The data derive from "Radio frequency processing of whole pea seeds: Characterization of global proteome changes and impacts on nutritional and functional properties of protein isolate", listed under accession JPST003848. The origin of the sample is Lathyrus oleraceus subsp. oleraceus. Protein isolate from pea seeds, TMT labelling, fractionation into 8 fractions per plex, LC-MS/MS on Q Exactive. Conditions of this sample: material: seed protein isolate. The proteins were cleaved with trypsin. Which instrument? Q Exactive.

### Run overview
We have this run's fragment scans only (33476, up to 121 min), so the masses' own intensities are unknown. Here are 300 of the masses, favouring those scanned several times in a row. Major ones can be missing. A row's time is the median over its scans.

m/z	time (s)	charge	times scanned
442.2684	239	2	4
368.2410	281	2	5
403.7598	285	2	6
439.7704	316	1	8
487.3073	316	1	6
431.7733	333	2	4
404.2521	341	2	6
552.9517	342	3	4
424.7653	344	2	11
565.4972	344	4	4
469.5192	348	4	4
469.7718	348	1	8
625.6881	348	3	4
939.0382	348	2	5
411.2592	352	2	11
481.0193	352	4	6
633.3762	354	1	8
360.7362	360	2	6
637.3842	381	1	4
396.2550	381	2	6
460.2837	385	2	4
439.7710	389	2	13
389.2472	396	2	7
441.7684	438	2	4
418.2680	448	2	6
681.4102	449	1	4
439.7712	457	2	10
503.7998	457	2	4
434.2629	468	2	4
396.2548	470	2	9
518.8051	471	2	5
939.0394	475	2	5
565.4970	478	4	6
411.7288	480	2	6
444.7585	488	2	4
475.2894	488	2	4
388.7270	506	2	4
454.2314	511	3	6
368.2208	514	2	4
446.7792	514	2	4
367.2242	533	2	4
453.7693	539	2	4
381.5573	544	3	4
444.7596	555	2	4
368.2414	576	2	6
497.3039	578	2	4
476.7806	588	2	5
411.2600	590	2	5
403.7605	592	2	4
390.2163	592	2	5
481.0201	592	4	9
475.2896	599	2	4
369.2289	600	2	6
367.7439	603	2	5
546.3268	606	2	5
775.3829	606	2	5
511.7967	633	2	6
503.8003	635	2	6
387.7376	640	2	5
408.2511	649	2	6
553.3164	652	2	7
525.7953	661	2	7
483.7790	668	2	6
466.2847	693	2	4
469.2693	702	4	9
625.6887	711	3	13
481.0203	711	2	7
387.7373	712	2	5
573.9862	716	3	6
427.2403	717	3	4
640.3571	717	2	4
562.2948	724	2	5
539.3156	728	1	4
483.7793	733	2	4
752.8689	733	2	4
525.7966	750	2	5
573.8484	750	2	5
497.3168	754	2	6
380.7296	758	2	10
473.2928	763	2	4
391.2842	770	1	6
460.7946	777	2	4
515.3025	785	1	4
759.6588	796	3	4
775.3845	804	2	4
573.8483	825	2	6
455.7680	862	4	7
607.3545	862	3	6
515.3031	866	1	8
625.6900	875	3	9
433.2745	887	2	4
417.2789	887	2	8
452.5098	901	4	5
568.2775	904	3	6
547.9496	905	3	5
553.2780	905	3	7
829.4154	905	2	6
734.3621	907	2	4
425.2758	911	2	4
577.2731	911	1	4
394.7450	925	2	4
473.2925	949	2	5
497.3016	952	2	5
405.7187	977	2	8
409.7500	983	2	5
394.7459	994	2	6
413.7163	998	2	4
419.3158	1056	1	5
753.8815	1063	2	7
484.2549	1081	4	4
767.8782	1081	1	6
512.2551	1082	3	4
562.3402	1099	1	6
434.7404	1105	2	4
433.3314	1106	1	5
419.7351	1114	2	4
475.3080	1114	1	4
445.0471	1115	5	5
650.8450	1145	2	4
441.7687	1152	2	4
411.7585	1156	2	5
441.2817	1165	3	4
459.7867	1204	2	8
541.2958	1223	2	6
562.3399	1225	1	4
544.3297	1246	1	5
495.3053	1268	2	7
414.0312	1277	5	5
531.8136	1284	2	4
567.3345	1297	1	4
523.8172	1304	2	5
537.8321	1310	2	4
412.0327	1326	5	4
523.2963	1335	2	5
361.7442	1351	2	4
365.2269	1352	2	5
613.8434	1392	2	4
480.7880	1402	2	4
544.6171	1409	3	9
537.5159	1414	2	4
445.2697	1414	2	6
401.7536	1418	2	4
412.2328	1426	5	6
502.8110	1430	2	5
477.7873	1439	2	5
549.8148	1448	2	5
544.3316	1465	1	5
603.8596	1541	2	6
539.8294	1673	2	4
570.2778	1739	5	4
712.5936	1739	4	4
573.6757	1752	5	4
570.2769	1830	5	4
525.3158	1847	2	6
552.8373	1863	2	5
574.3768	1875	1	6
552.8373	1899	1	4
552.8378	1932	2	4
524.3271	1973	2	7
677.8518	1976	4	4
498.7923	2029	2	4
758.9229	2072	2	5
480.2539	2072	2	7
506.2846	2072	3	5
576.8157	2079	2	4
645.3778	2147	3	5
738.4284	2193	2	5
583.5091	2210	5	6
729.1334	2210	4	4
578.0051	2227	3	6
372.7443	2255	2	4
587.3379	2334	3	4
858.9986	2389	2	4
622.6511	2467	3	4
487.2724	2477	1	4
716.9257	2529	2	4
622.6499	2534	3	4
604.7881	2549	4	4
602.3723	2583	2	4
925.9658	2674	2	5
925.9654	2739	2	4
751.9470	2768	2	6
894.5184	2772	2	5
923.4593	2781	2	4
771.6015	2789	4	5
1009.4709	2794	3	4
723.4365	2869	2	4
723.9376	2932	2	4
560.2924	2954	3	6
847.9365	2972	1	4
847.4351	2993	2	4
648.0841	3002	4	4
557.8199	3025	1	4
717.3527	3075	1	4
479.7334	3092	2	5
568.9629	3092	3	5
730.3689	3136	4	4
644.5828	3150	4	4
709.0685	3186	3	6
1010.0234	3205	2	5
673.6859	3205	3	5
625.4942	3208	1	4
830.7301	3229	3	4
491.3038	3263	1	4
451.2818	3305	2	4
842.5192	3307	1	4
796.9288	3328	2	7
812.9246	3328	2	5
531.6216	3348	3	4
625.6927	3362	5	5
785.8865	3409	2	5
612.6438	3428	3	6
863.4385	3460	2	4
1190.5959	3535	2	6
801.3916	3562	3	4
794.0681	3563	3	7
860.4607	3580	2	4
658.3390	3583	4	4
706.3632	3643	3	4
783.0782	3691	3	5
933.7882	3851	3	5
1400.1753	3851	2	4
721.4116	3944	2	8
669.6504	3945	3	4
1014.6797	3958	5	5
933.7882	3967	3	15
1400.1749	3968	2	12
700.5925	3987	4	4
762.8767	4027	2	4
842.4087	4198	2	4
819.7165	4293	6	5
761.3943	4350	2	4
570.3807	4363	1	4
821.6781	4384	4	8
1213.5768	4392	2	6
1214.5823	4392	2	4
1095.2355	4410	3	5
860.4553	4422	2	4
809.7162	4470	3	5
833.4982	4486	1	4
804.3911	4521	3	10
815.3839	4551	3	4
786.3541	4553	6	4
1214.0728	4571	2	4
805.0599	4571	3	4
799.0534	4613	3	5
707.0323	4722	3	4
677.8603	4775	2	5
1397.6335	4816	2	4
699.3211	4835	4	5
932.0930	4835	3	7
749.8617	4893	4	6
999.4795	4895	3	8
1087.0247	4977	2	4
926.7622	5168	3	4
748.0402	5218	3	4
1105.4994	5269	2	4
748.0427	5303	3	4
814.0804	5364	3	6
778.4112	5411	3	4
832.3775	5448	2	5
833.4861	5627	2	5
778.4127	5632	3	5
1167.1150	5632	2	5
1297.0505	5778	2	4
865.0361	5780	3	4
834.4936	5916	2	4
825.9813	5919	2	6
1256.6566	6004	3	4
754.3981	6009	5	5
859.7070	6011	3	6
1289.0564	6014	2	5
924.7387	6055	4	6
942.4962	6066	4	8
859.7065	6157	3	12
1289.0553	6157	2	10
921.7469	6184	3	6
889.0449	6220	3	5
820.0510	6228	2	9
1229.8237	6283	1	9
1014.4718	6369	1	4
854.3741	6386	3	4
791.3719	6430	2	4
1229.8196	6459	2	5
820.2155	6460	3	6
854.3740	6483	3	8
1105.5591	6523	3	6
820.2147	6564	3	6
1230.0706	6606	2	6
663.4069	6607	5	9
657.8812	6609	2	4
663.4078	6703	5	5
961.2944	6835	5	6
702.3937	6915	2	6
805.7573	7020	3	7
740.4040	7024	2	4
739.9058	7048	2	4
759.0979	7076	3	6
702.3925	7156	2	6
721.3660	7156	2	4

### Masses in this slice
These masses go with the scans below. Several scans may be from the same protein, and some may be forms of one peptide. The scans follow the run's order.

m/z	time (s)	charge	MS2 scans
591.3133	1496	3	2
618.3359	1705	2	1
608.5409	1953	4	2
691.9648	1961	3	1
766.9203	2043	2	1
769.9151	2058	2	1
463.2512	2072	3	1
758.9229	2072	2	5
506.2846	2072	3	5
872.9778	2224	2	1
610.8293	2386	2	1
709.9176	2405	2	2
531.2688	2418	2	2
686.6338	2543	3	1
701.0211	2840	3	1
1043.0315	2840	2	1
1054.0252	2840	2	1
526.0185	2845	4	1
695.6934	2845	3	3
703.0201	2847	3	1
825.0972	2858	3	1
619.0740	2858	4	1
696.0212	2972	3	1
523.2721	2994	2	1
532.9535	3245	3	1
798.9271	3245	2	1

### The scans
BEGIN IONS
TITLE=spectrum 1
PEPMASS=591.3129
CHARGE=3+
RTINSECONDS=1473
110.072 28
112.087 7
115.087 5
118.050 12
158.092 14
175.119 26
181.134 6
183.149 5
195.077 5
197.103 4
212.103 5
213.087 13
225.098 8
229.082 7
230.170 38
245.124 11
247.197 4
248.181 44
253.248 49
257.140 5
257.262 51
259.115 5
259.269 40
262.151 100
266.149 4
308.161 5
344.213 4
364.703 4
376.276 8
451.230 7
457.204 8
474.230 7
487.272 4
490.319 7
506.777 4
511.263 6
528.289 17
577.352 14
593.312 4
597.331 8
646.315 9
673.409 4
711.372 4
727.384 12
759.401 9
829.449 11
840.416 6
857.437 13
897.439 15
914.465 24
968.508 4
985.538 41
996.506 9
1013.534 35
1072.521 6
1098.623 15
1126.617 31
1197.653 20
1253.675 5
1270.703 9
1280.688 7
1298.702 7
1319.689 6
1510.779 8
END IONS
Top candidate: (+229.16)-NNRNEGVLATPDSR, secure
Annotation: 112.087 (immonium R-NH3), 158.092 (y1-NH3+), 175.119 (y1+), 213.087 (internal-PD), 230.170 (tag ion), 245.124 (y2-NH3+), 262.151 (y2+), 344.213 (b1+), 364.703 (b4++), 457.204 (y4-NH3+), 474.230 (y4+), 597.331 (b3-NH3+), 646.315 (y6+), 711.372 (b4-NH3+), 759.401 (y7+), 829.449 (a5+), 840.416 (b5-NH3+), 857.437 (b5+), 897.439 (b6-NH3+), 914.465 (b6+), 985.538 (a7+), 996.506 (b7-NH3+), 1013.534 (b7+), 1098.623 (a8+), 1126.617 (b8+), 1197.653 (b9+), 1270.703 (a10+), 1280.688 (b10-H2O+), 1298.702 (b10+), 1510.779 (b12+)

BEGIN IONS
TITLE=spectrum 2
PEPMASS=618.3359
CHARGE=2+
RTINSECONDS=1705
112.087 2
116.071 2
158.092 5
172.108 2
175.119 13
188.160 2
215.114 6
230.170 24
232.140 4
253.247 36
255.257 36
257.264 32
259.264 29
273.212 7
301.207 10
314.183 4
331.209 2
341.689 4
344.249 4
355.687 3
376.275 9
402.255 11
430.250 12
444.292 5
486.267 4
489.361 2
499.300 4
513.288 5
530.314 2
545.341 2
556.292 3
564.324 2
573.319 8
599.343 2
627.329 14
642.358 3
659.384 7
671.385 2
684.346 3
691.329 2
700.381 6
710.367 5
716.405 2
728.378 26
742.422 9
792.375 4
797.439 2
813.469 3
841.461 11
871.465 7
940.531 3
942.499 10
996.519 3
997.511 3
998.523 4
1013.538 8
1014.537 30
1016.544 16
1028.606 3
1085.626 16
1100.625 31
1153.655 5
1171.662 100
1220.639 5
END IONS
Top candidate: (+229.16)-AEM(+15.99)NTLVGR, probable
Annotation: 112.087 (immonium R-NH3), 158.092 (y1-NH3+), 175.119 (y1+), 215.114 (y2-NH3+), 230.170 (tag ion), 232.140 (y2+), 273.212 (a1+), 301.207 (b1+), 314.183 (y3-NH3+), 331.209 (y3+), 402.255 (a2+), 430.250 (b2+), 444.292 (y4+), 513.288 (b3-CH4SO+), 545.341 (y5+), 627.329 (b4-CH4SO+), 642.358 (y6-NH3+), 659.384 (y6+), 691.329 (b4+), 728.378 (b5-CH4SO+), 742.422 (y7-CH4SO+), 792.375 (b5+), 841.461 (b6-CH4SO+), 871.465 (y8-CH4SO+), 940.531 (b7-CH4SO+)

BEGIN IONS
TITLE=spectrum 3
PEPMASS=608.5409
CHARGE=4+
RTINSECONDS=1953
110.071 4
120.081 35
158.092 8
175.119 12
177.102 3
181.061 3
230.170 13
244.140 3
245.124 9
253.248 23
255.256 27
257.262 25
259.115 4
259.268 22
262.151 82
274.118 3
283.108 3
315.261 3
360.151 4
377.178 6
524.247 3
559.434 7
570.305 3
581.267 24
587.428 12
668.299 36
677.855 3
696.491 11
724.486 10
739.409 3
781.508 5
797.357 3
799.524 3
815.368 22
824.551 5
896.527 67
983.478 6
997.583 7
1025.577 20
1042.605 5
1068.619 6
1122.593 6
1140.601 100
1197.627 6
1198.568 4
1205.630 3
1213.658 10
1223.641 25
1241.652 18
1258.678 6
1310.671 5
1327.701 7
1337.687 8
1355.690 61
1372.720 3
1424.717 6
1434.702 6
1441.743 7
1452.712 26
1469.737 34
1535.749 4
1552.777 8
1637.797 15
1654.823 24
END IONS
Top candidate: (+229.16)-K(+229.16)HGDEDTNNM(+15.99)FSGFDSR, secure
Annotation: 110.071 (immonium H), 120.081 (immonium F), 158.092 (y1-NH3+), 175.119 (y1+), 230.170 (tag ion), 244.140 (y2-H2O+), 245.124 (y2-NH3+), 262.151 (y2+), 360.151 (y3-NH3+), 377.178 (y3+), 524.247 (y4+), 559.434 (a1+), 581.267 (y5+), 587.428 (b1+), 668.299 (y6+), 696.491 (a2+), 724.486 (b2+), 781.508 (b3+), 797.357 (y7-H2O+), 815.368 (y7+), 896.527 (b4+), 997.583 (a5+), 1025.577 (b5+), 1122.593 (b6-H2O+), 1140.601 (b6+), 1213.658 (a7+), 1223.641 (b7-H2O+), 1241.652 (b7+), 1327.701 (a8+), 1337.687 (b8-H2O+), 1355.690 (b8+), 1441.743 (a9+), 1452.712 (b9-NH3+), 1469.737 (b9+), 1552.777 (b10-CH4SO+)

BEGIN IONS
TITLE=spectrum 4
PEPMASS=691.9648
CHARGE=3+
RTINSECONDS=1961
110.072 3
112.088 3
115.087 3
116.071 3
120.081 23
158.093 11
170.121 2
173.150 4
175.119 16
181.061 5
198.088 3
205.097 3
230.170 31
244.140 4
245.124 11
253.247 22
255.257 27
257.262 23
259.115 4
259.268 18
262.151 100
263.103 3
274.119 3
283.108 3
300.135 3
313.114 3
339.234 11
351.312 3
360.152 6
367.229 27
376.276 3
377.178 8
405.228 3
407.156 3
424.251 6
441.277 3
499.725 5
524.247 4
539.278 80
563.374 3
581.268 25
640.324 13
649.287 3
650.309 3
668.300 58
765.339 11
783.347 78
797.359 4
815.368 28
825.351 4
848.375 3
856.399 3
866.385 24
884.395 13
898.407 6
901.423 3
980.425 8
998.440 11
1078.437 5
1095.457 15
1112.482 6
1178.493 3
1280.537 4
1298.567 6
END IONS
Compared with scan 3, this peptide measures about 357.26 Da lighter. Recurring here: that scan's y1+, y2+, y3+, y4+, y5+, y6+ and y7+. Moved by the same mass: scan 3's b2+ to 367.229 (b1+ here), b3+ to 424.251 (b2+ here), b4+ to 539.278 (b3+ here), b6+ to 783.347 (b5+ here), b7+ to 884.395 (b6+ here).
Top candidate: (+229.16)-HGDEDTNNM(+15.99)FSGFDSR, secure
Annotation: 110.072 (immonium H), 112.088 (immonium R-NH3), 120.081 (immonium F), 158.093 (y1-NH3+), 175.119 (y1+), 205.097 (internal-GF), 230.170 (tag ion), 244.140 (y2-H2O+), 245.124 (y2-NH3+), 262.151 (y2+), 263.103 (internal-FD), 339.234 (a1+), 360.152 (y3-NH3+), 367.229 (b1+), 377.178 (y3+), 407.156 (internal-SGFD), 424.251 (b2+), 499.725 (b7++), 524.247 (y4+), 539.278 (b3+), 581.268 (y5+), 650.309 (b4-H2O+), 668.300 (y6+), 765.339 (b5-H2O+), 783.347 (b5+), 797.359 (y7-H2O+), 815.368 (y7+), 856.399 (a6+), 866.385 (b6-H2O+), 884.395 (b6+), 898.407 (y8-CH4SO+), 980.425 (b7-H2O+), 998.440 (b7+), 1095.457 (b8-NH3+), 1112.482 (b8+)

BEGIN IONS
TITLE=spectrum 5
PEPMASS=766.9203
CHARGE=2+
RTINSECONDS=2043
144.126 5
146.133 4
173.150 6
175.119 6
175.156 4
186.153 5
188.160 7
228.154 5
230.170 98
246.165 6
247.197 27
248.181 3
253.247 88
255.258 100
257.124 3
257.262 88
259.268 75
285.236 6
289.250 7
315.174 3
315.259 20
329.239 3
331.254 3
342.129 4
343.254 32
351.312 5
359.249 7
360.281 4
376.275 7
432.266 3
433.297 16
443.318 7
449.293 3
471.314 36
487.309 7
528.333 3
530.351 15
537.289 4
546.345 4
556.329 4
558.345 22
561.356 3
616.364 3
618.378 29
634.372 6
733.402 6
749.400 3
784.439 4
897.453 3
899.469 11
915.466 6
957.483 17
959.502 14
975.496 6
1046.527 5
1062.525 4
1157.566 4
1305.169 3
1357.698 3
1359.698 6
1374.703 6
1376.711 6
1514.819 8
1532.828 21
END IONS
Top candidate: (+229.16)-LQSP(+15.99)EDGQGK(+229.16), uncertain
Annotation: 230.170 (tag ion), 315.259 (a1+), 343.254 (b1+), 359.249 (y1-NH3+), 376.275 (y1+), 433.297 (y2+), 443.318 (a2+), 471.314 (b2+), 530.351 (a3+), 558.345 (b3+), 561.356 (y3+), 618.378 (y4+), 733.402 (y5+), 897.453 (b6-H2O+), 915.466 (b6+), 957.483 (y7-H2O+), 975.496 (y7+), 1062.525 (y8+), 1157.566 (b9+), 1532.828 (prec+)

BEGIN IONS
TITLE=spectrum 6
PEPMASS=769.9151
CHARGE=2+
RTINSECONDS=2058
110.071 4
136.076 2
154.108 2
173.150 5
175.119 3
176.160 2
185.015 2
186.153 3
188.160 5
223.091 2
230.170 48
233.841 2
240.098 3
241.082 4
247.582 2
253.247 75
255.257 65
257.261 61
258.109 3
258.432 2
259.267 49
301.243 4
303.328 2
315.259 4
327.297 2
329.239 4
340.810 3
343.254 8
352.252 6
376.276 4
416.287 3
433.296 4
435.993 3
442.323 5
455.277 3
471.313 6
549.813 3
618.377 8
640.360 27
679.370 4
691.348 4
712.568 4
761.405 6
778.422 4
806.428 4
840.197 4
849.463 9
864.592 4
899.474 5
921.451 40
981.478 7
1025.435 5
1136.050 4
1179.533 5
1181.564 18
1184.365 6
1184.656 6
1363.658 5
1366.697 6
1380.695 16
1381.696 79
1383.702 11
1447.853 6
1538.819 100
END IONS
Top candidate: (+229.16)-LQSPEDGQGK(+229.16) with a sodium ion in place of a proton (+21.982 Da) (unlocalised), uncertain
Annotation: 230.170 (tag ion), 315.259 (a1+), 343.254 (b1+), 376.276 (y1+), 433.296 (y2+), 471.313 (b2+), 618.377 (y4+), 761.405 (prec-NH3++), 778.422 (a5+), 806.428 (b5+), 921.451 (b6+), 981.478 (y7+), 1179.533 (y9-NH3+), 1538.819 (prec+)

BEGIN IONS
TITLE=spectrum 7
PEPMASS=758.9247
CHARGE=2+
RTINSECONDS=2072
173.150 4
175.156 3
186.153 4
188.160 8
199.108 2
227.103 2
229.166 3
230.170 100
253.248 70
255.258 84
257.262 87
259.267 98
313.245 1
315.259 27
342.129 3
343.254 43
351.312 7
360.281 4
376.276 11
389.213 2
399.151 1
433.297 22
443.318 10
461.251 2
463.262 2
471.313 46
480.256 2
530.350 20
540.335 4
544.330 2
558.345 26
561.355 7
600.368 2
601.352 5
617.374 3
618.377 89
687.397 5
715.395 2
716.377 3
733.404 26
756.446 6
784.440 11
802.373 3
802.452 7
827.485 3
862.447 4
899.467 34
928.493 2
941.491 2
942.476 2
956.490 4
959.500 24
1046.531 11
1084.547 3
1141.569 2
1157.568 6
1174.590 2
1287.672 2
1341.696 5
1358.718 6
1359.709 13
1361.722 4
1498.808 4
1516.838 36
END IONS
Top candidate: (+229.16)-LQSPEDGQGK(+229.16), secure
Annotation: 199.108 (internal-PE-CO), 227.103 (internal-PE), 230.170 (tag ion), 315.259 (a1+), 342.129 (internal-PED), 343.254 (b1+), 376.276 (y1+), 399.151 (internal-PEDG), 433.297 (y2+), 443.318 (a2+), 471.313 (b2+), 480.256 (y7++), 530.350 (a3+), 540.335 (b3-H2O+), 544.330 (y3-NH3+), 558.345 (b3+), 561.355 (y3+), 600.368 (y4-H2O+), 601.352 (y4-NH3+), 618.377 (y4+), 715.395 (y5-H2O+), 716.377 (y5-NH3+), 733.404 (y5+), 756.446 (a5+), 784.440 (b5+), 862.447 (y6+), 899.467 (b6+), 928.493 (a7+), 941.491 (y7-H2O+), 942.476 (y7-NH3+), 956.490 (b7+), 959.500 (y7+), 1046.531 (y8+), 1084.547 (b8+), 1141.569 (b9+), 1157.568 (y9-NH3+), 1174.590 (y9+), 1516.838 (prec+)

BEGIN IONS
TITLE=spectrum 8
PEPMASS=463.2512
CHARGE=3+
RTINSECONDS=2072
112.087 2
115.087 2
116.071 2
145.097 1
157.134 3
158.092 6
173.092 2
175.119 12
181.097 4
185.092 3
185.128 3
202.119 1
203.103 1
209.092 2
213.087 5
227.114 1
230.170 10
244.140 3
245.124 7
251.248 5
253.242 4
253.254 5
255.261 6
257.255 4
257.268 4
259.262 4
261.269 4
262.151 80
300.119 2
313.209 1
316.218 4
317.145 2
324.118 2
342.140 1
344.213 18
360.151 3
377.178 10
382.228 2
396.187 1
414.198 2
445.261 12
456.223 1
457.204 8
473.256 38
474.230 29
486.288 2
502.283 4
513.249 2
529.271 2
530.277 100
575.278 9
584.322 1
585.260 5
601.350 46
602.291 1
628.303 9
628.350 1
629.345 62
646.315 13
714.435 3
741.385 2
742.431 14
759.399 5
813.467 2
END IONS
Relative to scan 1, this peptide measures about 384.19 Da lighter. The peaks in common include that scan's b1+, y1+, y2+, y4+, y6+ and y7+. Moved by the same mass: that scan's b5+ to 473.256 (b2+ here), b6+ to 530.277 (b3+ here), b7+ to 629.345 (b4+ here), b8+ to 742.431 (b5+ here), b9+ to 813.467 (b6+ here).
Top candidate: (+229.16)-NEGVLATPDSR, secure
Annotation: 112.087 (immonium R-NH3), 145.097 (internal-AT-CO), 157.134 (internal-LA-CO), 158.092 (y1-NH3+), 173.092 (internal-AT), 175.119 (y1+), 185.092 (internal-PD-CO), 185.128 (internal-LA), 213.087 (internal-PD), 230.170 (tag ion), 244.140 (y2-H2O+), 245.124 (y2-NH3+), 262.151 (y2+), 300.119 (internal-PDS), 316.218 (a1+), 344.213 (b1+), 360.151 (y3-NH3+), 377.178 (y3+), 445.261 (a2+), 456.223 (y4-H2O+), 457.204 (y4-NH3+), 473.256 (b2+), 474.230 (y4+), 502.283 (a3+), 513.249 (b3-NH3+), 530.277 (b3+), 575.278 (y5+), 601.350 (a4+), 628.303 (y6-H2O+), 629.345 (b4+), 646.315 (y6+), 714.435 (a5+), 741.385 (y7-H2O+), 742.431 (b5+), 759.399 (y7+), 813.467 (b6+)

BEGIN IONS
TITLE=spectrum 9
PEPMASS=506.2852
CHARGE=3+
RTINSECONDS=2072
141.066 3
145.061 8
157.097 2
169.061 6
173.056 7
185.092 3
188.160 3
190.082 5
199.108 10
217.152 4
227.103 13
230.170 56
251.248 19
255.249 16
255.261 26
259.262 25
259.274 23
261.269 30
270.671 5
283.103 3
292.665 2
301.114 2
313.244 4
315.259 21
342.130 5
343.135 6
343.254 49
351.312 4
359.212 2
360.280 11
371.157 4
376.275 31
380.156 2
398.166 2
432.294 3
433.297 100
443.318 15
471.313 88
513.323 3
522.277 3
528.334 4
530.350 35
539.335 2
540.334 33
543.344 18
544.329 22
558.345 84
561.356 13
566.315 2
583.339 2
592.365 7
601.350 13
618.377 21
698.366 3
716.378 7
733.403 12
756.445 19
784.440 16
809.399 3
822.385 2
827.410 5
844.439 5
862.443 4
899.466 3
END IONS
Same neutral mass as scan 7, in a different charge state and at about the same time. The peaks in common include scan 7's b5+, b6+, y1+, y2+, y3+, y4+, y5+ and y6+.
Top candidate: (+229.16)-LQSPEDGQGK(+229.16), secure
Annotation: 145.061 (internal-DG-CO), 157.097 (internal-SP-CO), 173.056 (internal-DG), 185.092 (internal-SP), 199.108 (internal-PE-CO), 217.152 (y2++), 227.103 (internal-PE), 230.170 (tag ion), 301.114 (internal-DGQ), 315.259 (a1+), 342.130 (internal-PED), 343.254 (b1+), 376.275 (y1+), 433.297 (y2+), 443.318 (a2+), 471.313 (b2+), 530.350 (a3+), 540.334 (b3-H2O+), 543.344 (y3-H2O+), 544.329 (y3-NH3+), 558.345 (b3+), 561.356 (y3+), 601.350 (y4-NH3+), 618.377 (y4+), 716.378 (y5-NH3+), 733.403 (y5+), 756.445 (a5+), 784.440 (b5+), 844.439 (y6-H2O+), 862.443 (y6+), 899.466 (b6+)

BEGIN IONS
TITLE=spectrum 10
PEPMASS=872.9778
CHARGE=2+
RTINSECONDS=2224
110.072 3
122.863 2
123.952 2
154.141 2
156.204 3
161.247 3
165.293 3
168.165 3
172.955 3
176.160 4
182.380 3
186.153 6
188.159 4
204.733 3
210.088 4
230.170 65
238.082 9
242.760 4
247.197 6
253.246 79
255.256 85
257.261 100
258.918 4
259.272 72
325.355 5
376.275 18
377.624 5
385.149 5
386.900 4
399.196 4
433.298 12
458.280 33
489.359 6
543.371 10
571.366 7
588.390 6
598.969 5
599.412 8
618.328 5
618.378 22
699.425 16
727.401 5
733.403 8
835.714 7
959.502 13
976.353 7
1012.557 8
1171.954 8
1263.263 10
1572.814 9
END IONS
Compared with scan 7, the neutral mass is about 228.11 Da heavier. Shared peaks include scan 7's y1+, y2+, y4+, y5+ and y7+. Shifted by that mass: that scan's b1+ to 571.366 (b2+ here), b2+ to 699.425 (b3+ here), b5+ to 1012.557 (b6+ here).
Top candidate: (+229.16)-K(+100.02)LQSPEDGQGK(+229.16), probable
Annotation: 230.170 (tag ion), 376.275 (y1+), 433.298 (y2+), 458.280 (b1+), 543.371 (a2+), 571.366 (b2+), 618.378 (y4+), 699.425 (b3+), 733.403 (y5+), 959.502 (y7+), 1012.557 (b6+)

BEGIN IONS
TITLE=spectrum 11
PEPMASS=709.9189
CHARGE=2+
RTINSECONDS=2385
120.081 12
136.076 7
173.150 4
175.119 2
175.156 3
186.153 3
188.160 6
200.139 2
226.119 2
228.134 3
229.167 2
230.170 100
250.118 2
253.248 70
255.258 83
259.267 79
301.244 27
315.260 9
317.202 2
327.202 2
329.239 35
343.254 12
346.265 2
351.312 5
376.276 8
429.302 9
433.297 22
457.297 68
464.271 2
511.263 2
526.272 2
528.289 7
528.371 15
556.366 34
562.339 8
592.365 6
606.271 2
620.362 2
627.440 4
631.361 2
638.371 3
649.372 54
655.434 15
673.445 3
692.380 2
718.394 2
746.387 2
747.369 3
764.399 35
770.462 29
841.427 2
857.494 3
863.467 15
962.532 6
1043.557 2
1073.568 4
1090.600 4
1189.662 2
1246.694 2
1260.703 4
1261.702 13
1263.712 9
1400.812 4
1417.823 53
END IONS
Top candidate: (+229.16)-VQVVN(+0.98)SEGK(+229.16), secure
Annotation: 200.139 (internal-QV-CO), 228.134 (internal-QV), 230.170 (tag ion), 301.244 (a1+), 327.202 (internal-QVV), 329.239 (b1+), 376.276 (y1+), 429.302 (a2+), 433.297 (y2+), 457.297 (b2+), 528.371 (a3+), 556.366 (b3+), 562.339 (y3+), 627.440 (a4+), 631.361 (y4-H2O+), 649.372 (y4+), 655.434 (b4+), 746.387 (y5-H2O+), 747.369 (y5-NH3+), 764.399 (y5+), 770.462 (b5+), 857.494 (b6+), 863.467 (y6+), 962.532 (y7+), 1043.557 (b8+), 1073.568 (y8-NH3+), 1090.600 (y8+)

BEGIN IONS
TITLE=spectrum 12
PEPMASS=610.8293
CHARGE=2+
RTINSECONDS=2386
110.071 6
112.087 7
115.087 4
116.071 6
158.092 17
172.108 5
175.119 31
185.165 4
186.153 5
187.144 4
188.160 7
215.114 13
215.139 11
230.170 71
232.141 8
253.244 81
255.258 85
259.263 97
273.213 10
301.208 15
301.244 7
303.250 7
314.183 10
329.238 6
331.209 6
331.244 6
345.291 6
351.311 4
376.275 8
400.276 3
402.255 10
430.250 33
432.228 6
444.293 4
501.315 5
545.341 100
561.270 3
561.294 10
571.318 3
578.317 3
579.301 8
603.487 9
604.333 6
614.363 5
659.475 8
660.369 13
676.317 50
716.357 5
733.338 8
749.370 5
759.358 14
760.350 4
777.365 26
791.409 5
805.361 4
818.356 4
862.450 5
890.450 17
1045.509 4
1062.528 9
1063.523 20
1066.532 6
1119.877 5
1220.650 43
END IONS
Against scan 2, this peptide measures about 15.01 Da lighter. The peaks in common include that scan's b1+, b2+, y1+, y2+, y3+, y4+ and y5+. Shifted by that mass: scan 2's b4+ to 676.317, b5+ to 777.365.
Top candidate: (+229.16)-AEMN(+0.98)TLVGR, secure
Annotation: 112.087 (immonium R-NH3), 158.092 (y1-NH3+), 175.119 (y1+), 215.114 (y2-NH3+), 230.170 (tag ion), 232.141 (y2+), 273.213 (a1+), 301.208 (b1+), 314.183 (y3-NH3+), 331.209 (y3+), 402.255 (a2+), 430.250 (b2+), 444.293 (y4+), 545.341 (y5+), 561.294 (b3+), 660.369 (y6+), 676.317 (b4+), 749.370 (a5+), 759.358 (b5-H2O+), 777.365 (b5+), 791.409 (y7+), 862.450 (a6+), 890.450 (b6+), 1220.650 (prec+)

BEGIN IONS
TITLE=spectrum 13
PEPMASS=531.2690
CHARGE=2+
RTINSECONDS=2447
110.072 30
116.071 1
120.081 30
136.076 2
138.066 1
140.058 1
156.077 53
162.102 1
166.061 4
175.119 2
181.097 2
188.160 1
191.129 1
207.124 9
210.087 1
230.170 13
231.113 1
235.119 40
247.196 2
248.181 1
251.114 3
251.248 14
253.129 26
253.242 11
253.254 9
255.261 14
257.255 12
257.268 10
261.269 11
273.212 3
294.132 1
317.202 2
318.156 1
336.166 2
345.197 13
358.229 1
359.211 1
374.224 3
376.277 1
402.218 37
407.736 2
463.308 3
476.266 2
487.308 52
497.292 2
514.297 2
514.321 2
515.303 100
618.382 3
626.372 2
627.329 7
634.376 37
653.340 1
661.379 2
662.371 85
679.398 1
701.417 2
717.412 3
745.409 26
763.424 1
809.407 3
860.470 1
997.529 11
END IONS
Top candidate: (+229.16)-DGIFM(+15.99)PH, secure
Annotation: 110.072 (immonium H), 120.081 (immonium F), 138.066 (y1-H2O+), 156.077 (y1+), 230.170 (tag ion), 235.119 (y2-H2O+), 253.129 (y2+), 317.202 (a1+), 336.166 (y3-CH4SO+), 345.197 (b1+), 374.224 (a2+), 402.218 (b2+), 487.308 (a3+), 497.292 (b3-H2O+), 515.303 (b3+), 634.376 (a4+), 653.340 (y6-CH4SO+), 662.371 (b4+), 745.409 (b5-CH4SO+), 809.407 (b5+)

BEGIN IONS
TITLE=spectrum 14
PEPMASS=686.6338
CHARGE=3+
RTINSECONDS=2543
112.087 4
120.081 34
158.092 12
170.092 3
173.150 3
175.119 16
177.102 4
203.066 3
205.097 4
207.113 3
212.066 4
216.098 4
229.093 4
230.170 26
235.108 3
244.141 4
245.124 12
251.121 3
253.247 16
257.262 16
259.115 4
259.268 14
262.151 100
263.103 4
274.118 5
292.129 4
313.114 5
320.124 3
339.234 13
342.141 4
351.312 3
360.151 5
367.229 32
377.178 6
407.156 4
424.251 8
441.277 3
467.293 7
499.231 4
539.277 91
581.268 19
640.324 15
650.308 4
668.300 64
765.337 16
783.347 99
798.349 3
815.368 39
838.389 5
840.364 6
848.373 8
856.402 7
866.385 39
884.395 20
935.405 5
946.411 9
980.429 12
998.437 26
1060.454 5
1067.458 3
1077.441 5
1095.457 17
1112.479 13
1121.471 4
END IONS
Compared with scan 4, the neutral mass is about 15.99 Da lighter. Shared peaks include scan 4's b7+, b8+, y1+, y2+, y3+, y5+, y6+ and y7+.
Top candidate: (+229.16)-HGDEDTNNMFSGFDSR, secure
Annotation: 112.087 (immonium R-NH3), 120.081 (immonium F), 158.092 (y1-NH3+), 175.119 (y1+), 177.102 (internal-GF-CO), 203.066 (internal-DS), 205.097 (internal-GF), 207.113 (internal-FS-CO), 216.098 (internal-TN), 229.093 (internal-NN), 230.170 (tag ion), 235.108 (internal-FS), 244.141 (y2-H2O+), 245.124 (y2-NH3+), 262.151 (y2+), 263.103 (internal-FD), 274.118 (internal-FSG-H2O), 292.129 (internal-FSG), 320.124 (internal-GFD), 339.234 (a1+), 360.151 (y3-NH3+), 367.229 (b1+), 377.178 (y3+), 407.156 (internal-SGFD), 424.251 (b2+), 539.277 (b3+), 581.268 (y5+), 650.308 (b4-H2O+), 668.300 (y6+), 765.337 (b5-H2O+), 783.347 (b5+), 798.349 (y7-NH3+), 815.368 (y7+), 856.402 (a6+), 866.385 (b6-H2O+), 884.395 (b6+), 946.411 (y8+), 980.429 (b7-H2O+), 998.437 (b7+), 1060.454 (y9+), 1095.457 (b8-NH3+), 1112.479 (b8+)

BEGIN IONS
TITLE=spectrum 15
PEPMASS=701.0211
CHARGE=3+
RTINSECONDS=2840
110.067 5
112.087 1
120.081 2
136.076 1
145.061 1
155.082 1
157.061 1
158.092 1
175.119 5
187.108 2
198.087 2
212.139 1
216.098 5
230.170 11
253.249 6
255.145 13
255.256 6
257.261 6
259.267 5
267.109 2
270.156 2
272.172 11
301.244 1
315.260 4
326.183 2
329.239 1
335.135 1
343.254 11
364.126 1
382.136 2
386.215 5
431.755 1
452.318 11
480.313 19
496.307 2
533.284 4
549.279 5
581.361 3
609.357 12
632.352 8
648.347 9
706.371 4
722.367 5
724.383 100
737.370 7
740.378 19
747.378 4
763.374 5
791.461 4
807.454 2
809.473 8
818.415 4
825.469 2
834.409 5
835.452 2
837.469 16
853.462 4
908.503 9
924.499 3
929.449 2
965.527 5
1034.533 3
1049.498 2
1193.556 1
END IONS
Top candidate: no reliable match

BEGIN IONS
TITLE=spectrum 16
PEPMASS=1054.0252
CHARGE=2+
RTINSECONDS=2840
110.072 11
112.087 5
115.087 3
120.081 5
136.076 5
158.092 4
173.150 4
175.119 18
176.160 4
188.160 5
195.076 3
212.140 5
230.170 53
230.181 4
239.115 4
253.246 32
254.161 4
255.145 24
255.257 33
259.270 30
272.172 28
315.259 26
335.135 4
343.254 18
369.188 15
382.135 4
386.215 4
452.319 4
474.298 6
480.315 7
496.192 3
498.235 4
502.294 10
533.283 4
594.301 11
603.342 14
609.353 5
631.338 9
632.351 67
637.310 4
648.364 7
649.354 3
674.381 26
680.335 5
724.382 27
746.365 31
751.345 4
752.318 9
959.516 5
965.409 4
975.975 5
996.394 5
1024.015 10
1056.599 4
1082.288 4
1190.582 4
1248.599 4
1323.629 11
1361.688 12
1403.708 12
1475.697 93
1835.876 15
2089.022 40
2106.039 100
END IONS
Top candidate: (+229.16)-LHEDLAGSSQADVFNPR + a sodium ion in place of a proton (+21.982 Da) (site open), probable
Annotation: 110.072 (immonium H), 112.087 (immonium R-NH3), 120.081 (immonium F), 158.092 (y1-NH3+), 175.119 (y1+), 230.170 (tag ion), 254.161 (y2-H2O+), 255.145 (y2-NH3+), 272.172 (y2+), 315.259 (a1+), 343.254 (b1+), 369.188 (y3-NH3+), 386.215 (y3+), 452.319 (a2+), 480.315 (b2+), 533.283 (y4+), 603.342 (a3+), 631.338 (b3+), 632.351 (y5+), 746.365 (b4+), 1248.599 (y12+), 1361.688 (y13+), 1475.697 (b12+), 1835.876 (b15+)

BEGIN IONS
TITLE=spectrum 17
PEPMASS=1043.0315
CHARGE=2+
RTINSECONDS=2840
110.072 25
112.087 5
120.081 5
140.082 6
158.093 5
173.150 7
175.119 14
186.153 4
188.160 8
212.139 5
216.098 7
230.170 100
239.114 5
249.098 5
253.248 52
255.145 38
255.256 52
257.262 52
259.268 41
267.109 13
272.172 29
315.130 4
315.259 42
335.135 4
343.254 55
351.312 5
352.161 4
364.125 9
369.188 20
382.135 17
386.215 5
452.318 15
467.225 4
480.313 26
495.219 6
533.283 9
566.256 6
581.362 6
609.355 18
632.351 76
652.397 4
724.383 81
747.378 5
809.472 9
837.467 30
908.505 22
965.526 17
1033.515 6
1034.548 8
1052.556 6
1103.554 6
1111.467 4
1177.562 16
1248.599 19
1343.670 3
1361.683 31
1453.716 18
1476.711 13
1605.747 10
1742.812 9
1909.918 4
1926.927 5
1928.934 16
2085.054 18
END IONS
Relative to scan 16, the neutral mass is about 21.99 Da lighter. Recurring here: that scan's b2+, y1+, y2+, y3+, y4+, y5+, y12+ and y13+. Moved by the same mass: that scan's b3+ to 609.355, b4+ to 724.383, b12+ to 1453.716.
Top candidate: (+229.16)-LHEDLAGSSQADVFNPR, secure
Annotation: 110.072 (immonium H), 112.087 (immonium R-NH3), 120.081 (immonium F), 158.093 (y1-NH3+), 175.119 (y1+), 216.098 (internal-SQ), 230.170 (tag ion), 239.114 (internal-HE-CO), 249.098 (internal-HE-H2O), 255.145 (y2-NH3+), 267.109 (internal-HE), 272.172 (y2+), 315.130 (internal-QAD), 315.259 (a1+), 343.254 (b1+), 364.125 (internal-HED-H2O), 369.188 (y3-NH3+), 382.135 (internal-HED), 386.215 (y3+), 452.318 (a2+), 480.313 (b2+), 495.219 (internal-HEDL), 533.283 (y4+), 581.362 (a3+), 609.355 (b3+), 632.351 (y5+), 724.383 (b4+), 747.378 (y6+), 809.472 (a5+), 837.467 (b5+), 908.505 (b6+), 965.526 (b7+), 1033.515 (y9+), 1034.548 (b8-H2O+), 1052.556 (b8+), 1177.562 (y11+), 1248.599 (y12+), 1343.670 (y13-H2O+), 1361.683 (y13+), 1453.716 (b12+), 1476.711 (y14+), 1605.747 (y15+), 1742.812 (y16+), 2085.054 (prec+)

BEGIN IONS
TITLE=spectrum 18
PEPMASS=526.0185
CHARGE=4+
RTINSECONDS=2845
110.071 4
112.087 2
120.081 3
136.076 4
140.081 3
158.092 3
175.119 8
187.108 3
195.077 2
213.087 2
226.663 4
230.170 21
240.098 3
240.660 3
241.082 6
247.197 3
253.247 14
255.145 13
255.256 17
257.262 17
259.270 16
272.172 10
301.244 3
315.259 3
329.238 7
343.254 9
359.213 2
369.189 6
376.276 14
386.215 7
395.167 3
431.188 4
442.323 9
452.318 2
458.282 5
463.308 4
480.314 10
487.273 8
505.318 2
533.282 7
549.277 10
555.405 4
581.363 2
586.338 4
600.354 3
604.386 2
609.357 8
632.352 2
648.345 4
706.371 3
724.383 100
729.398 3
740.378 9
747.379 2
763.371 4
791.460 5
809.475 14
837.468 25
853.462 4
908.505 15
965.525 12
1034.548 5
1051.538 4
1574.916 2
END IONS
Top candidate: not identified

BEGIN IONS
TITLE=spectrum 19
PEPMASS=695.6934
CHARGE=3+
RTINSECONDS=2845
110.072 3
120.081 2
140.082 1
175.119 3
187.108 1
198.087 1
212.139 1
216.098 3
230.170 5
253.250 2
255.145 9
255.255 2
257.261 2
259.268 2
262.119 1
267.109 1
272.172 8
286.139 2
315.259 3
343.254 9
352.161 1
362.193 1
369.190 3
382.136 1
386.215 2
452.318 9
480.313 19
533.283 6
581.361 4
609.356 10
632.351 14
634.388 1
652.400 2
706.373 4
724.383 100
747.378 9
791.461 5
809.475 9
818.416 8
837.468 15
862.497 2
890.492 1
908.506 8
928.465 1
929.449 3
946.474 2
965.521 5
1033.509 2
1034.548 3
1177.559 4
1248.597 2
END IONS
Same neutral mass as scan 17, in a different charge state and at about the same time. Shared peaks include that scan's y2+, y3+, y4+, y5+, y6+, y9+, y11+ and y12+.
Top candidate: (+229.16)-LHEDLAGSSQADVFNPR, secure
Annotation: 110.072 (immonium H), 120.081 (immonium F), 175.119 (y1+), 198.087 (internal-SQ-H2O), 216.098 (internal-SQ), 230.170 (tag ion), 255.145 (y2-NH3+), 262.119 (internal-FN), 267.109 (internal-HE), 272.172 (y2+), 286.139 (internal-ADV), 315.259 (a1+), 343.254 (b1+), 369.190 (y3-NH3+), 382.136 (internal-HED), 386.215 (y3+), 452.318 (a2+), 480.313 (b2+), 533.283 (y4+), 581.361 (a3+), 609.356 (b3+), 632.351 (y5+), 706.373 (b4-H2O+), 724.383 (b4+), 747.378 (y6+), 809.475 (a5+), 818.416 (y7+), 837.468 (b5+), 890.492 (b6-H2O+), 908.506 (b6+), 928.465 (y8-H2O+), 929.449 (y8-NH3+), 946.474 (y8+), 965.521 (b7+), 1033.509 (y9+), 1034.548 (b8-H2O+), 1177.559 (y11+), 1248.597 (y12+)

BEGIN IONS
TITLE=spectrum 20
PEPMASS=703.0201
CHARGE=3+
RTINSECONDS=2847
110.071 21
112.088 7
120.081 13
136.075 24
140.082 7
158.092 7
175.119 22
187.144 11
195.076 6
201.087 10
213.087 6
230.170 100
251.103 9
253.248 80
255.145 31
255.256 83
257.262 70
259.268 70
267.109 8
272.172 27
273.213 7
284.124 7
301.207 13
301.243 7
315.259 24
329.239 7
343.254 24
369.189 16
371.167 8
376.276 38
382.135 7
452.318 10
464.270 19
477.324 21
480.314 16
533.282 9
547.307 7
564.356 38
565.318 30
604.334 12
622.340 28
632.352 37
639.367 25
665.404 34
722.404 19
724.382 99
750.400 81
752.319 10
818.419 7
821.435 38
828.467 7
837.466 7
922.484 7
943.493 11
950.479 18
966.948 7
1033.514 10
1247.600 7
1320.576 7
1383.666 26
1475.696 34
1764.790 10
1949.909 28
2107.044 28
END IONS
Top candidate: unidentified

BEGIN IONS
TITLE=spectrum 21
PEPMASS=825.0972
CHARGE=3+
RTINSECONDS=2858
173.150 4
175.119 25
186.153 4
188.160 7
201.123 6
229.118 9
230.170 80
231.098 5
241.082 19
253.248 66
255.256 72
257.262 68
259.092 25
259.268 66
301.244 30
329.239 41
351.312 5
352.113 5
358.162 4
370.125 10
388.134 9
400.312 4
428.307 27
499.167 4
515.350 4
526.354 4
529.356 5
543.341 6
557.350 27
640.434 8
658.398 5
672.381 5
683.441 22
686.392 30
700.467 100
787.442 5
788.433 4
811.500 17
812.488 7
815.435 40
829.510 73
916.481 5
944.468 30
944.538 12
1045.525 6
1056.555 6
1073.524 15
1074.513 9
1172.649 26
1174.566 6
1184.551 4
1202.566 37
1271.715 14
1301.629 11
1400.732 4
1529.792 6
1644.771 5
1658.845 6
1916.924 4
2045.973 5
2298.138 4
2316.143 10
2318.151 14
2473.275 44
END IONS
Top candidate: unidentified

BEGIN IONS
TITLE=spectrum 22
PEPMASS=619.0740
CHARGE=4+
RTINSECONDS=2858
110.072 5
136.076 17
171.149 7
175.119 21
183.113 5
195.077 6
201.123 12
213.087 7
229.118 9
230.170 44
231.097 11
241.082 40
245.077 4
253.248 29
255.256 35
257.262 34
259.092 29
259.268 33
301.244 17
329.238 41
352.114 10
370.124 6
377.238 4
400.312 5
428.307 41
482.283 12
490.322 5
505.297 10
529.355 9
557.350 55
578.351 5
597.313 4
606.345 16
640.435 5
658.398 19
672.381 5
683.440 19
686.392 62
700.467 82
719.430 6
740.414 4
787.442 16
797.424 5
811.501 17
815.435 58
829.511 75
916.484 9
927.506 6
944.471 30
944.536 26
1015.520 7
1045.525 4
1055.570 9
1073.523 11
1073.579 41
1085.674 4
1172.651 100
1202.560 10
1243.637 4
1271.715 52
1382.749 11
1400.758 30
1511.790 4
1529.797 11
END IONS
Top candidate: (+229.16)-VVEEEEEEVVEDEPGK(+229.16)R(+14.02), outside chance / (+229.16)-VVEEEEEEVVEDE(+14.02)PGK(+229.16)R, outside chance
The fragments leave the site open.
Annotation, assuming the first: 201.123 (internal-VE-CO), 229.118 (internal-VE), 230.170 (tag ion), 231.097 (internal-EE-CO), 241.082 (internal-EE-H2O), 245.077 (internal-ED), 259.092 (internal-EE), 301.244 (a1+), 329.238 (b1+), 400.312 (a2+), 428.307 (b2+), 529.355 (a3+), 557.350 (b3+), 658.398 (a4+), 683.440 (y4-NH3+), 686.392 (b4+), 700.467 (y4+), 787.442 (a5+), 797.424 (b5-H2O+), 811.501 (y5-H2O+), 815.435 (b5+), 829.511 (y5+), 916.484 (a6+), 927.506 (y6-NH3+), 944.471 (b6+), 944.536 (y6+), 1045.525 (a7+), 1055.570 (y7-H2O+), 1073.523 (b7+), 1073.579 (y7+), 1172.651 (y8+), 1202.560 (b8+), 1271.715 (y9+), 1382.749 (y10-H2O+), 1400.758 (y10+), 1511.790 (y11-H2O+), 1529.797 (y11+)

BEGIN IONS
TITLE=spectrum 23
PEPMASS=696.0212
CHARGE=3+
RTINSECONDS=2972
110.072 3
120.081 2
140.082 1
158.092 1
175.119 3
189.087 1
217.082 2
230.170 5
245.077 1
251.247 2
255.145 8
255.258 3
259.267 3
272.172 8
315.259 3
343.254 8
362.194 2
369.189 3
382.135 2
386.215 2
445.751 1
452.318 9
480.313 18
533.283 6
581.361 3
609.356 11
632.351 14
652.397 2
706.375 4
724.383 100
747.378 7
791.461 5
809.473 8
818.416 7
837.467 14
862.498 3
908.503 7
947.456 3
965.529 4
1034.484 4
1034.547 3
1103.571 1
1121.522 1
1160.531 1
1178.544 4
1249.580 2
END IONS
Against scan 19, the neutral mass is about 0.98 Da heavier. Shared peaks include that scan's b7+, y1+, y2+, y3+, y4+, y5+, y6+ and y7+. Moved by the same mass: that scan's y8+ to 947.456, y9+ to 1034.484, y11+ to 1178.544, y12+ to 1249.580.
Top candidate: (+229.16)-LHEDLAGSSQ(+0.98)ADVFNPR, secure
Annotation: 110.072 (immonium H), 120.081 (immonium F), 158.092 (y1-NH3+), 175.119 (y1+), 189.087 (internal-SQ(+0.98)-CO), 217.082 (internal-SQ(+0.98)), 230.170 (tag ion), 245.077 (internal-ED), 255.145 (y2-NH3+), 272.172 (y2+), 315.259 (a1+), 343.254 (b1+), 369.189 (y3-NH3+), 382.135 (internal-HED), 386.215 (y3+), 445.751 (b6-H2O++), 452.318 (a2+), 480.313 (b2+), 533.283 (y4+), 581.361 (a3+), 609.356 (b3+), 632.351 (y5+), 706.375 (b4-H2O+), 724.383 (b4+), 747.378 (y6+), 809.473 (a5+), 818.416 (y7+), 837.467 (b5+), 908.503 (b6+), 947.456 (y8+), 965.529 (b7+), 1034.484 (y9+), 1034.547 (b8-H2O+), 1121.522 (y10+), 1160.531 (y11-H2O+), 1178.544 (y11+), 1249.580 (y12+)

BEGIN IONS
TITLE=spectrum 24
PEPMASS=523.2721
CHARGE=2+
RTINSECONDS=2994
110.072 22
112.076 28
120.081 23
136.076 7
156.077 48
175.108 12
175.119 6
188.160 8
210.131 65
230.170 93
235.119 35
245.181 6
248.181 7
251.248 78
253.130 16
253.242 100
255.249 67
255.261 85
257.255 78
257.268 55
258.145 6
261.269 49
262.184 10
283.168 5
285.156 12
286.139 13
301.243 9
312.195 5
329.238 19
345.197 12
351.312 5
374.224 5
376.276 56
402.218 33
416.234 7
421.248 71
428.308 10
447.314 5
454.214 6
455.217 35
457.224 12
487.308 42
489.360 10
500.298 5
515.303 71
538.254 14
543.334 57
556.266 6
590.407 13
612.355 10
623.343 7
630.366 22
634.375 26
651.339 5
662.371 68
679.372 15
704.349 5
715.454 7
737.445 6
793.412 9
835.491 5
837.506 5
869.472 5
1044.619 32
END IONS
Against scan 13, the neutral mass is about 15.99 Da lighter. The peaks in common include that scan's b1+, b2+, b3+, b4+, y1+ and y2+. Shifted by that mass: scan 13's b5+ to 793.412.
Top candidate: (+229.16)-DGIFMPH, secure
Annotation: 110.072 (immonium H), 120.081 (immonium F), 156.077 (y1+), 230.170 (tag ion), 235.119 (y2-H2O+), 253.130 (y2+), 345.197 (b1+), 374.224 (a2+), 402.218 (b2+), 487.308 (a3+), 515.303 (b3+), 634.375 (a4+), 662.371 (b4+), 793.412 (b5+)

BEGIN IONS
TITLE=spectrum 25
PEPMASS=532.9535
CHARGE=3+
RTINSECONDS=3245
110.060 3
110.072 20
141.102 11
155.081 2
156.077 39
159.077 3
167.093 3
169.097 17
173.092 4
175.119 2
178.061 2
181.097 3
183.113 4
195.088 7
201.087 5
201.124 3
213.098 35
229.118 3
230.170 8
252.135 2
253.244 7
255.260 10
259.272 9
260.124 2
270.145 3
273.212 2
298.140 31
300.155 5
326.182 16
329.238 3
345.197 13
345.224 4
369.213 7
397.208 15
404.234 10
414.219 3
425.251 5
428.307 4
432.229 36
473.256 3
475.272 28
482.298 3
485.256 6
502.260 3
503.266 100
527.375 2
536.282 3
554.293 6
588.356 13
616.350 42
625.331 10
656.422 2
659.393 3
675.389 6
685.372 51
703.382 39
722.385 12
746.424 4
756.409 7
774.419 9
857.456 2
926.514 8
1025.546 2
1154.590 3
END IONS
Top candidate: (+229.16)-DSAISATPAEVLGH, secure
Annotation: 110.072 (immonium H), 141.102 (internal-PA-CO), 155.081 (internal-AT-H2O), 156.077 (y1+), 159.077 (internal-SA), 169.097 (internal-PA), 173.092 (internal-AT), 183.113 (internal-IS-H2O), 195.088 (y2-H2O+), 201.087 (internal-AE), 201.124 (internal-IS), 213.098 (y2+), 229.118 (internal-EV), 230.170 (tag ion), 252.135 (internal-ATP-H2O), 260.124 (internal-SAT), 270.145 (internal-ATP), 298.140 (internal-PAE), 300.155 (internal-AEV), 326.182 (y3+), 345.197 (b1+), 397.208 (internal-PAEV), 404.234 (a2+), 414.219 (b2-H2O+), 425.251 (y4+), 432.229 (b2+), 475.272 (a3+), 485.256 (b3-H2O+), 503.266 (b3+), 536.282 (y5-H2O+), 554.293 (y5+), 588.356 (a4+), 616.350 (b4+), 625.331 (y6+), 675.389 (a5+), 685.372 (b5-H2O+), 703.382 (b5+), 722.385 (y7+), 746.424 (a6+), 756.409 (b6-H2O+), 774.419 (b6+), 857.456 (b7-H2O+), 1025.546 (b9-H2O+), 1154.590 (b10-H2O+)

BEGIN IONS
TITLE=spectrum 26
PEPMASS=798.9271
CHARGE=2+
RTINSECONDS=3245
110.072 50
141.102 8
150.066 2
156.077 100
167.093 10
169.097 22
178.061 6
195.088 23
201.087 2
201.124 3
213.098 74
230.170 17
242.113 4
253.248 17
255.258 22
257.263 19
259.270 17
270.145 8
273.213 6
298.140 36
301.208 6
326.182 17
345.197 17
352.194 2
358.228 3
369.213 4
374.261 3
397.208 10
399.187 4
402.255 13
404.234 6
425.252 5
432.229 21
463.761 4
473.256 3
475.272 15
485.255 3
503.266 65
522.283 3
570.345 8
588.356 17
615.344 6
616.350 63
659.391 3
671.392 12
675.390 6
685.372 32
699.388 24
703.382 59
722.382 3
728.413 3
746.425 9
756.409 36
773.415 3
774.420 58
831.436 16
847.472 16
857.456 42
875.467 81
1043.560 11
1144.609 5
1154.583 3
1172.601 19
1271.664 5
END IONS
The same neutral mass as scan 25, in a different charge state and at about the same time. Recurring here: that scan's b4+, b5+, b6+, y1+, y2+, y3+, y4+ and y7+.
Top candidate: (+229.16)-DSAISATPAEVLGH, secure
Annotation: 110.072 (immonium H), 141.102 (internal-PA-CO), 156.077 (y1+), 169.097 (internal-PA), 195.088 (y2-H2O+), 201.087 (internal-AE), 201.124 (internal-IS), 213.098 (y2+), 230.170 (tag ion), 270.145 (internal-ATP), 298.140 (internal-PAE), 326.182 (y3+), 345.197 (b1+), 397.208 (internal-PAEV), 399.187 (internal-TPAE), 404.234 (a2+), 425.252 (y4+), 432.229 (b2+), 475.272 (a3+), 485.255 (b3-H2O+), 503.266 (b3+), 588.356 (a4+), 616.350 (b4+), 675.390 (a5+), 685.372 (b5-H2O+), 703.382 (b5+), 722.382 (y7+), 746.425 (a6+), 756.409 (b6-H2O+), 774.420 (b6+), 847.472 (a7+), 857.456 (b7-H2O+), 875.467 (b7+), 1043.560 (b9+), 1144.609 (a10+), 1154.583 (b10-H2O+), 1172.601 (b10+), 1271.664 (b11+)

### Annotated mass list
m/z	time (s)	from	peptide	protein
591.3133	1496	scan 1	(+229.16)-NNRNEGVLATPDSR	Cupin type-1 domain-containing protein (A0A9D4XTC5)
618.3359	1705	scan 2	(+229.16)-AEM(+15.99)NTLVGR	Cupin type-1 domain-containing protein (A0A9D4XTC5)
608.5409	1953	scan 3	(+229.16)-K(+229.16)HGDEDTNNM(+15.99)FSGFDSR	Cupin type-1 domain-containing protein (A0A9D4XTC5)
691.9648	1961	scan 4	(+229.16)-HGDEDTNNM(+15.99)FSGFDSR	Cupin type-1 domain-containing protein (A0A9D4XTC5)
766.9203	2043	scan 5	(+229.16)-LQSP(+15.99)EDGQGK(+229.16) (only a guess)	Cupin type-1 domain-containing protein (A0A9D4XTC5), if the peptide is right
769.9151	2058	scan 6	(+229.16)-LQSPEDGQGK(+229.16) plus a sodium ion in place of a proton (+21.982 Da), site not determined (only a guess)	Cupin type-1 domain-containing protein (A0A9D4XTC5), if the peptide is right
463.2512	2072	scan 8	(+229.16)-NEGVLATPDSR	Cupin type-1 domain-containing protein (A0A9D4XTC5)
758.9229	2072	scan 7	(+229.16)-LQSPEDGQGK(+229.16)	Cupin type-1 domain-containing protein (A0A9D4XTC5)
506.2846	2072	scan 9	(+229.16)-LQSPEDGQGK(+229.16)	Cupin type-1 domain-containing protein (A0A9D4XTC5)
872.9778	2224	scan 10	(+229.16)-K(+100.02)LQSPEDGQGK(+229.16)	Cupin type-1 domain-containing protein (A0A9D4XTC5)
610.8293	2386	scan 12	(+229.16)-AEMN(+0.98)TLVGR	Cupin type-1 domain-containing protein (A0A9D4XTC5)
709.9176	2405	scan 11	(+229.16)-VQVVN(+0.98)SEGK(+229.16)	Cupin type-1 domain-containing protein (A0A9D4XTC5)
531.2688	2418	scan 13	(+229.16)-DGIFM(+15.99)PH	Cupin type-1 domain-containing protein (A0A9D4XTC5)
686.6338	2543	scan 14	(+229.16)-HGDEDTNNMFSGFDSR	Cupin type-1 domain-containing protein (A0A9D4XTC5)
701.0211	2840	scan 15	unassigned	-
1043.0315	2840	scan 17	(+229.16)-LHEDLAGSSQADVFNPR	Cupin type-1 domain-containing protein (A0A9D4XTC5)
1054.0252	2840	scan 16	(+229.16)-LHEDLAGSSQADVFNPR plus a sodium ion in place of a proton (+21.982 Da), site not determined	Cupin type-1 domain-containing protein (A0A9D4XTC5)
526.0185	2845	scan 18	unassigned	-
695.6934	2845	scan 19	(+229.16)-LHEDLAGSSQADVFNPR	Cupin type-1 domain-containing protein (A0A9D4XTC5)
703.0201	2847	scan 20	unassigned	-
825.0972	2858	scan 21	unassigned	-
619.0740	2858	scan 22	(+229.16)-VVEEEEEEVVEDEPGK(+229.16)R(+14.02) (only a guess)	Cupin type-1 domain-containing protein (A0A9D4XTC5), if the peptide is right
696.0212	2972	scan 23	(+229.16)-LHEDLAGSSQ(+0.98)ADVFNPR	Cupin type-1 domain-containing protein (A0A9D4XTC5)
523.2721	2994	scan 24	(+229.16)-DGIFMPH	Cupin type-1 domain-containing protein (A0A9D4XTC5)
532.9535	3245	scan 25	(+229.16)-DSAISATPAEVLGH	Cupin type-1 domain-containing protein (A0A9D4XTC5)
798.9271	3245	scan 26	(+229.16)-DSAISATPAEVLGH	Cupin type-1 domain-containing protein (A0A9D4XTC5)

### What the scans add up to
- Scans 1, 2, 3, 4, 7, 8, 9, 10, 11, 12, 13, 14, 16, 17, 19, 23, 24, 25 and 26: 11 peptides of Cupin type-1 domain-containing protein (KIW84_032049, A0A9D4XTC5). These scans cover residues 205-221, 236-246, 389-405, 435-441, 459-467, 508-530 and 544-557 of its 566 residues. Scans 5, 6 and 22 may belong here too.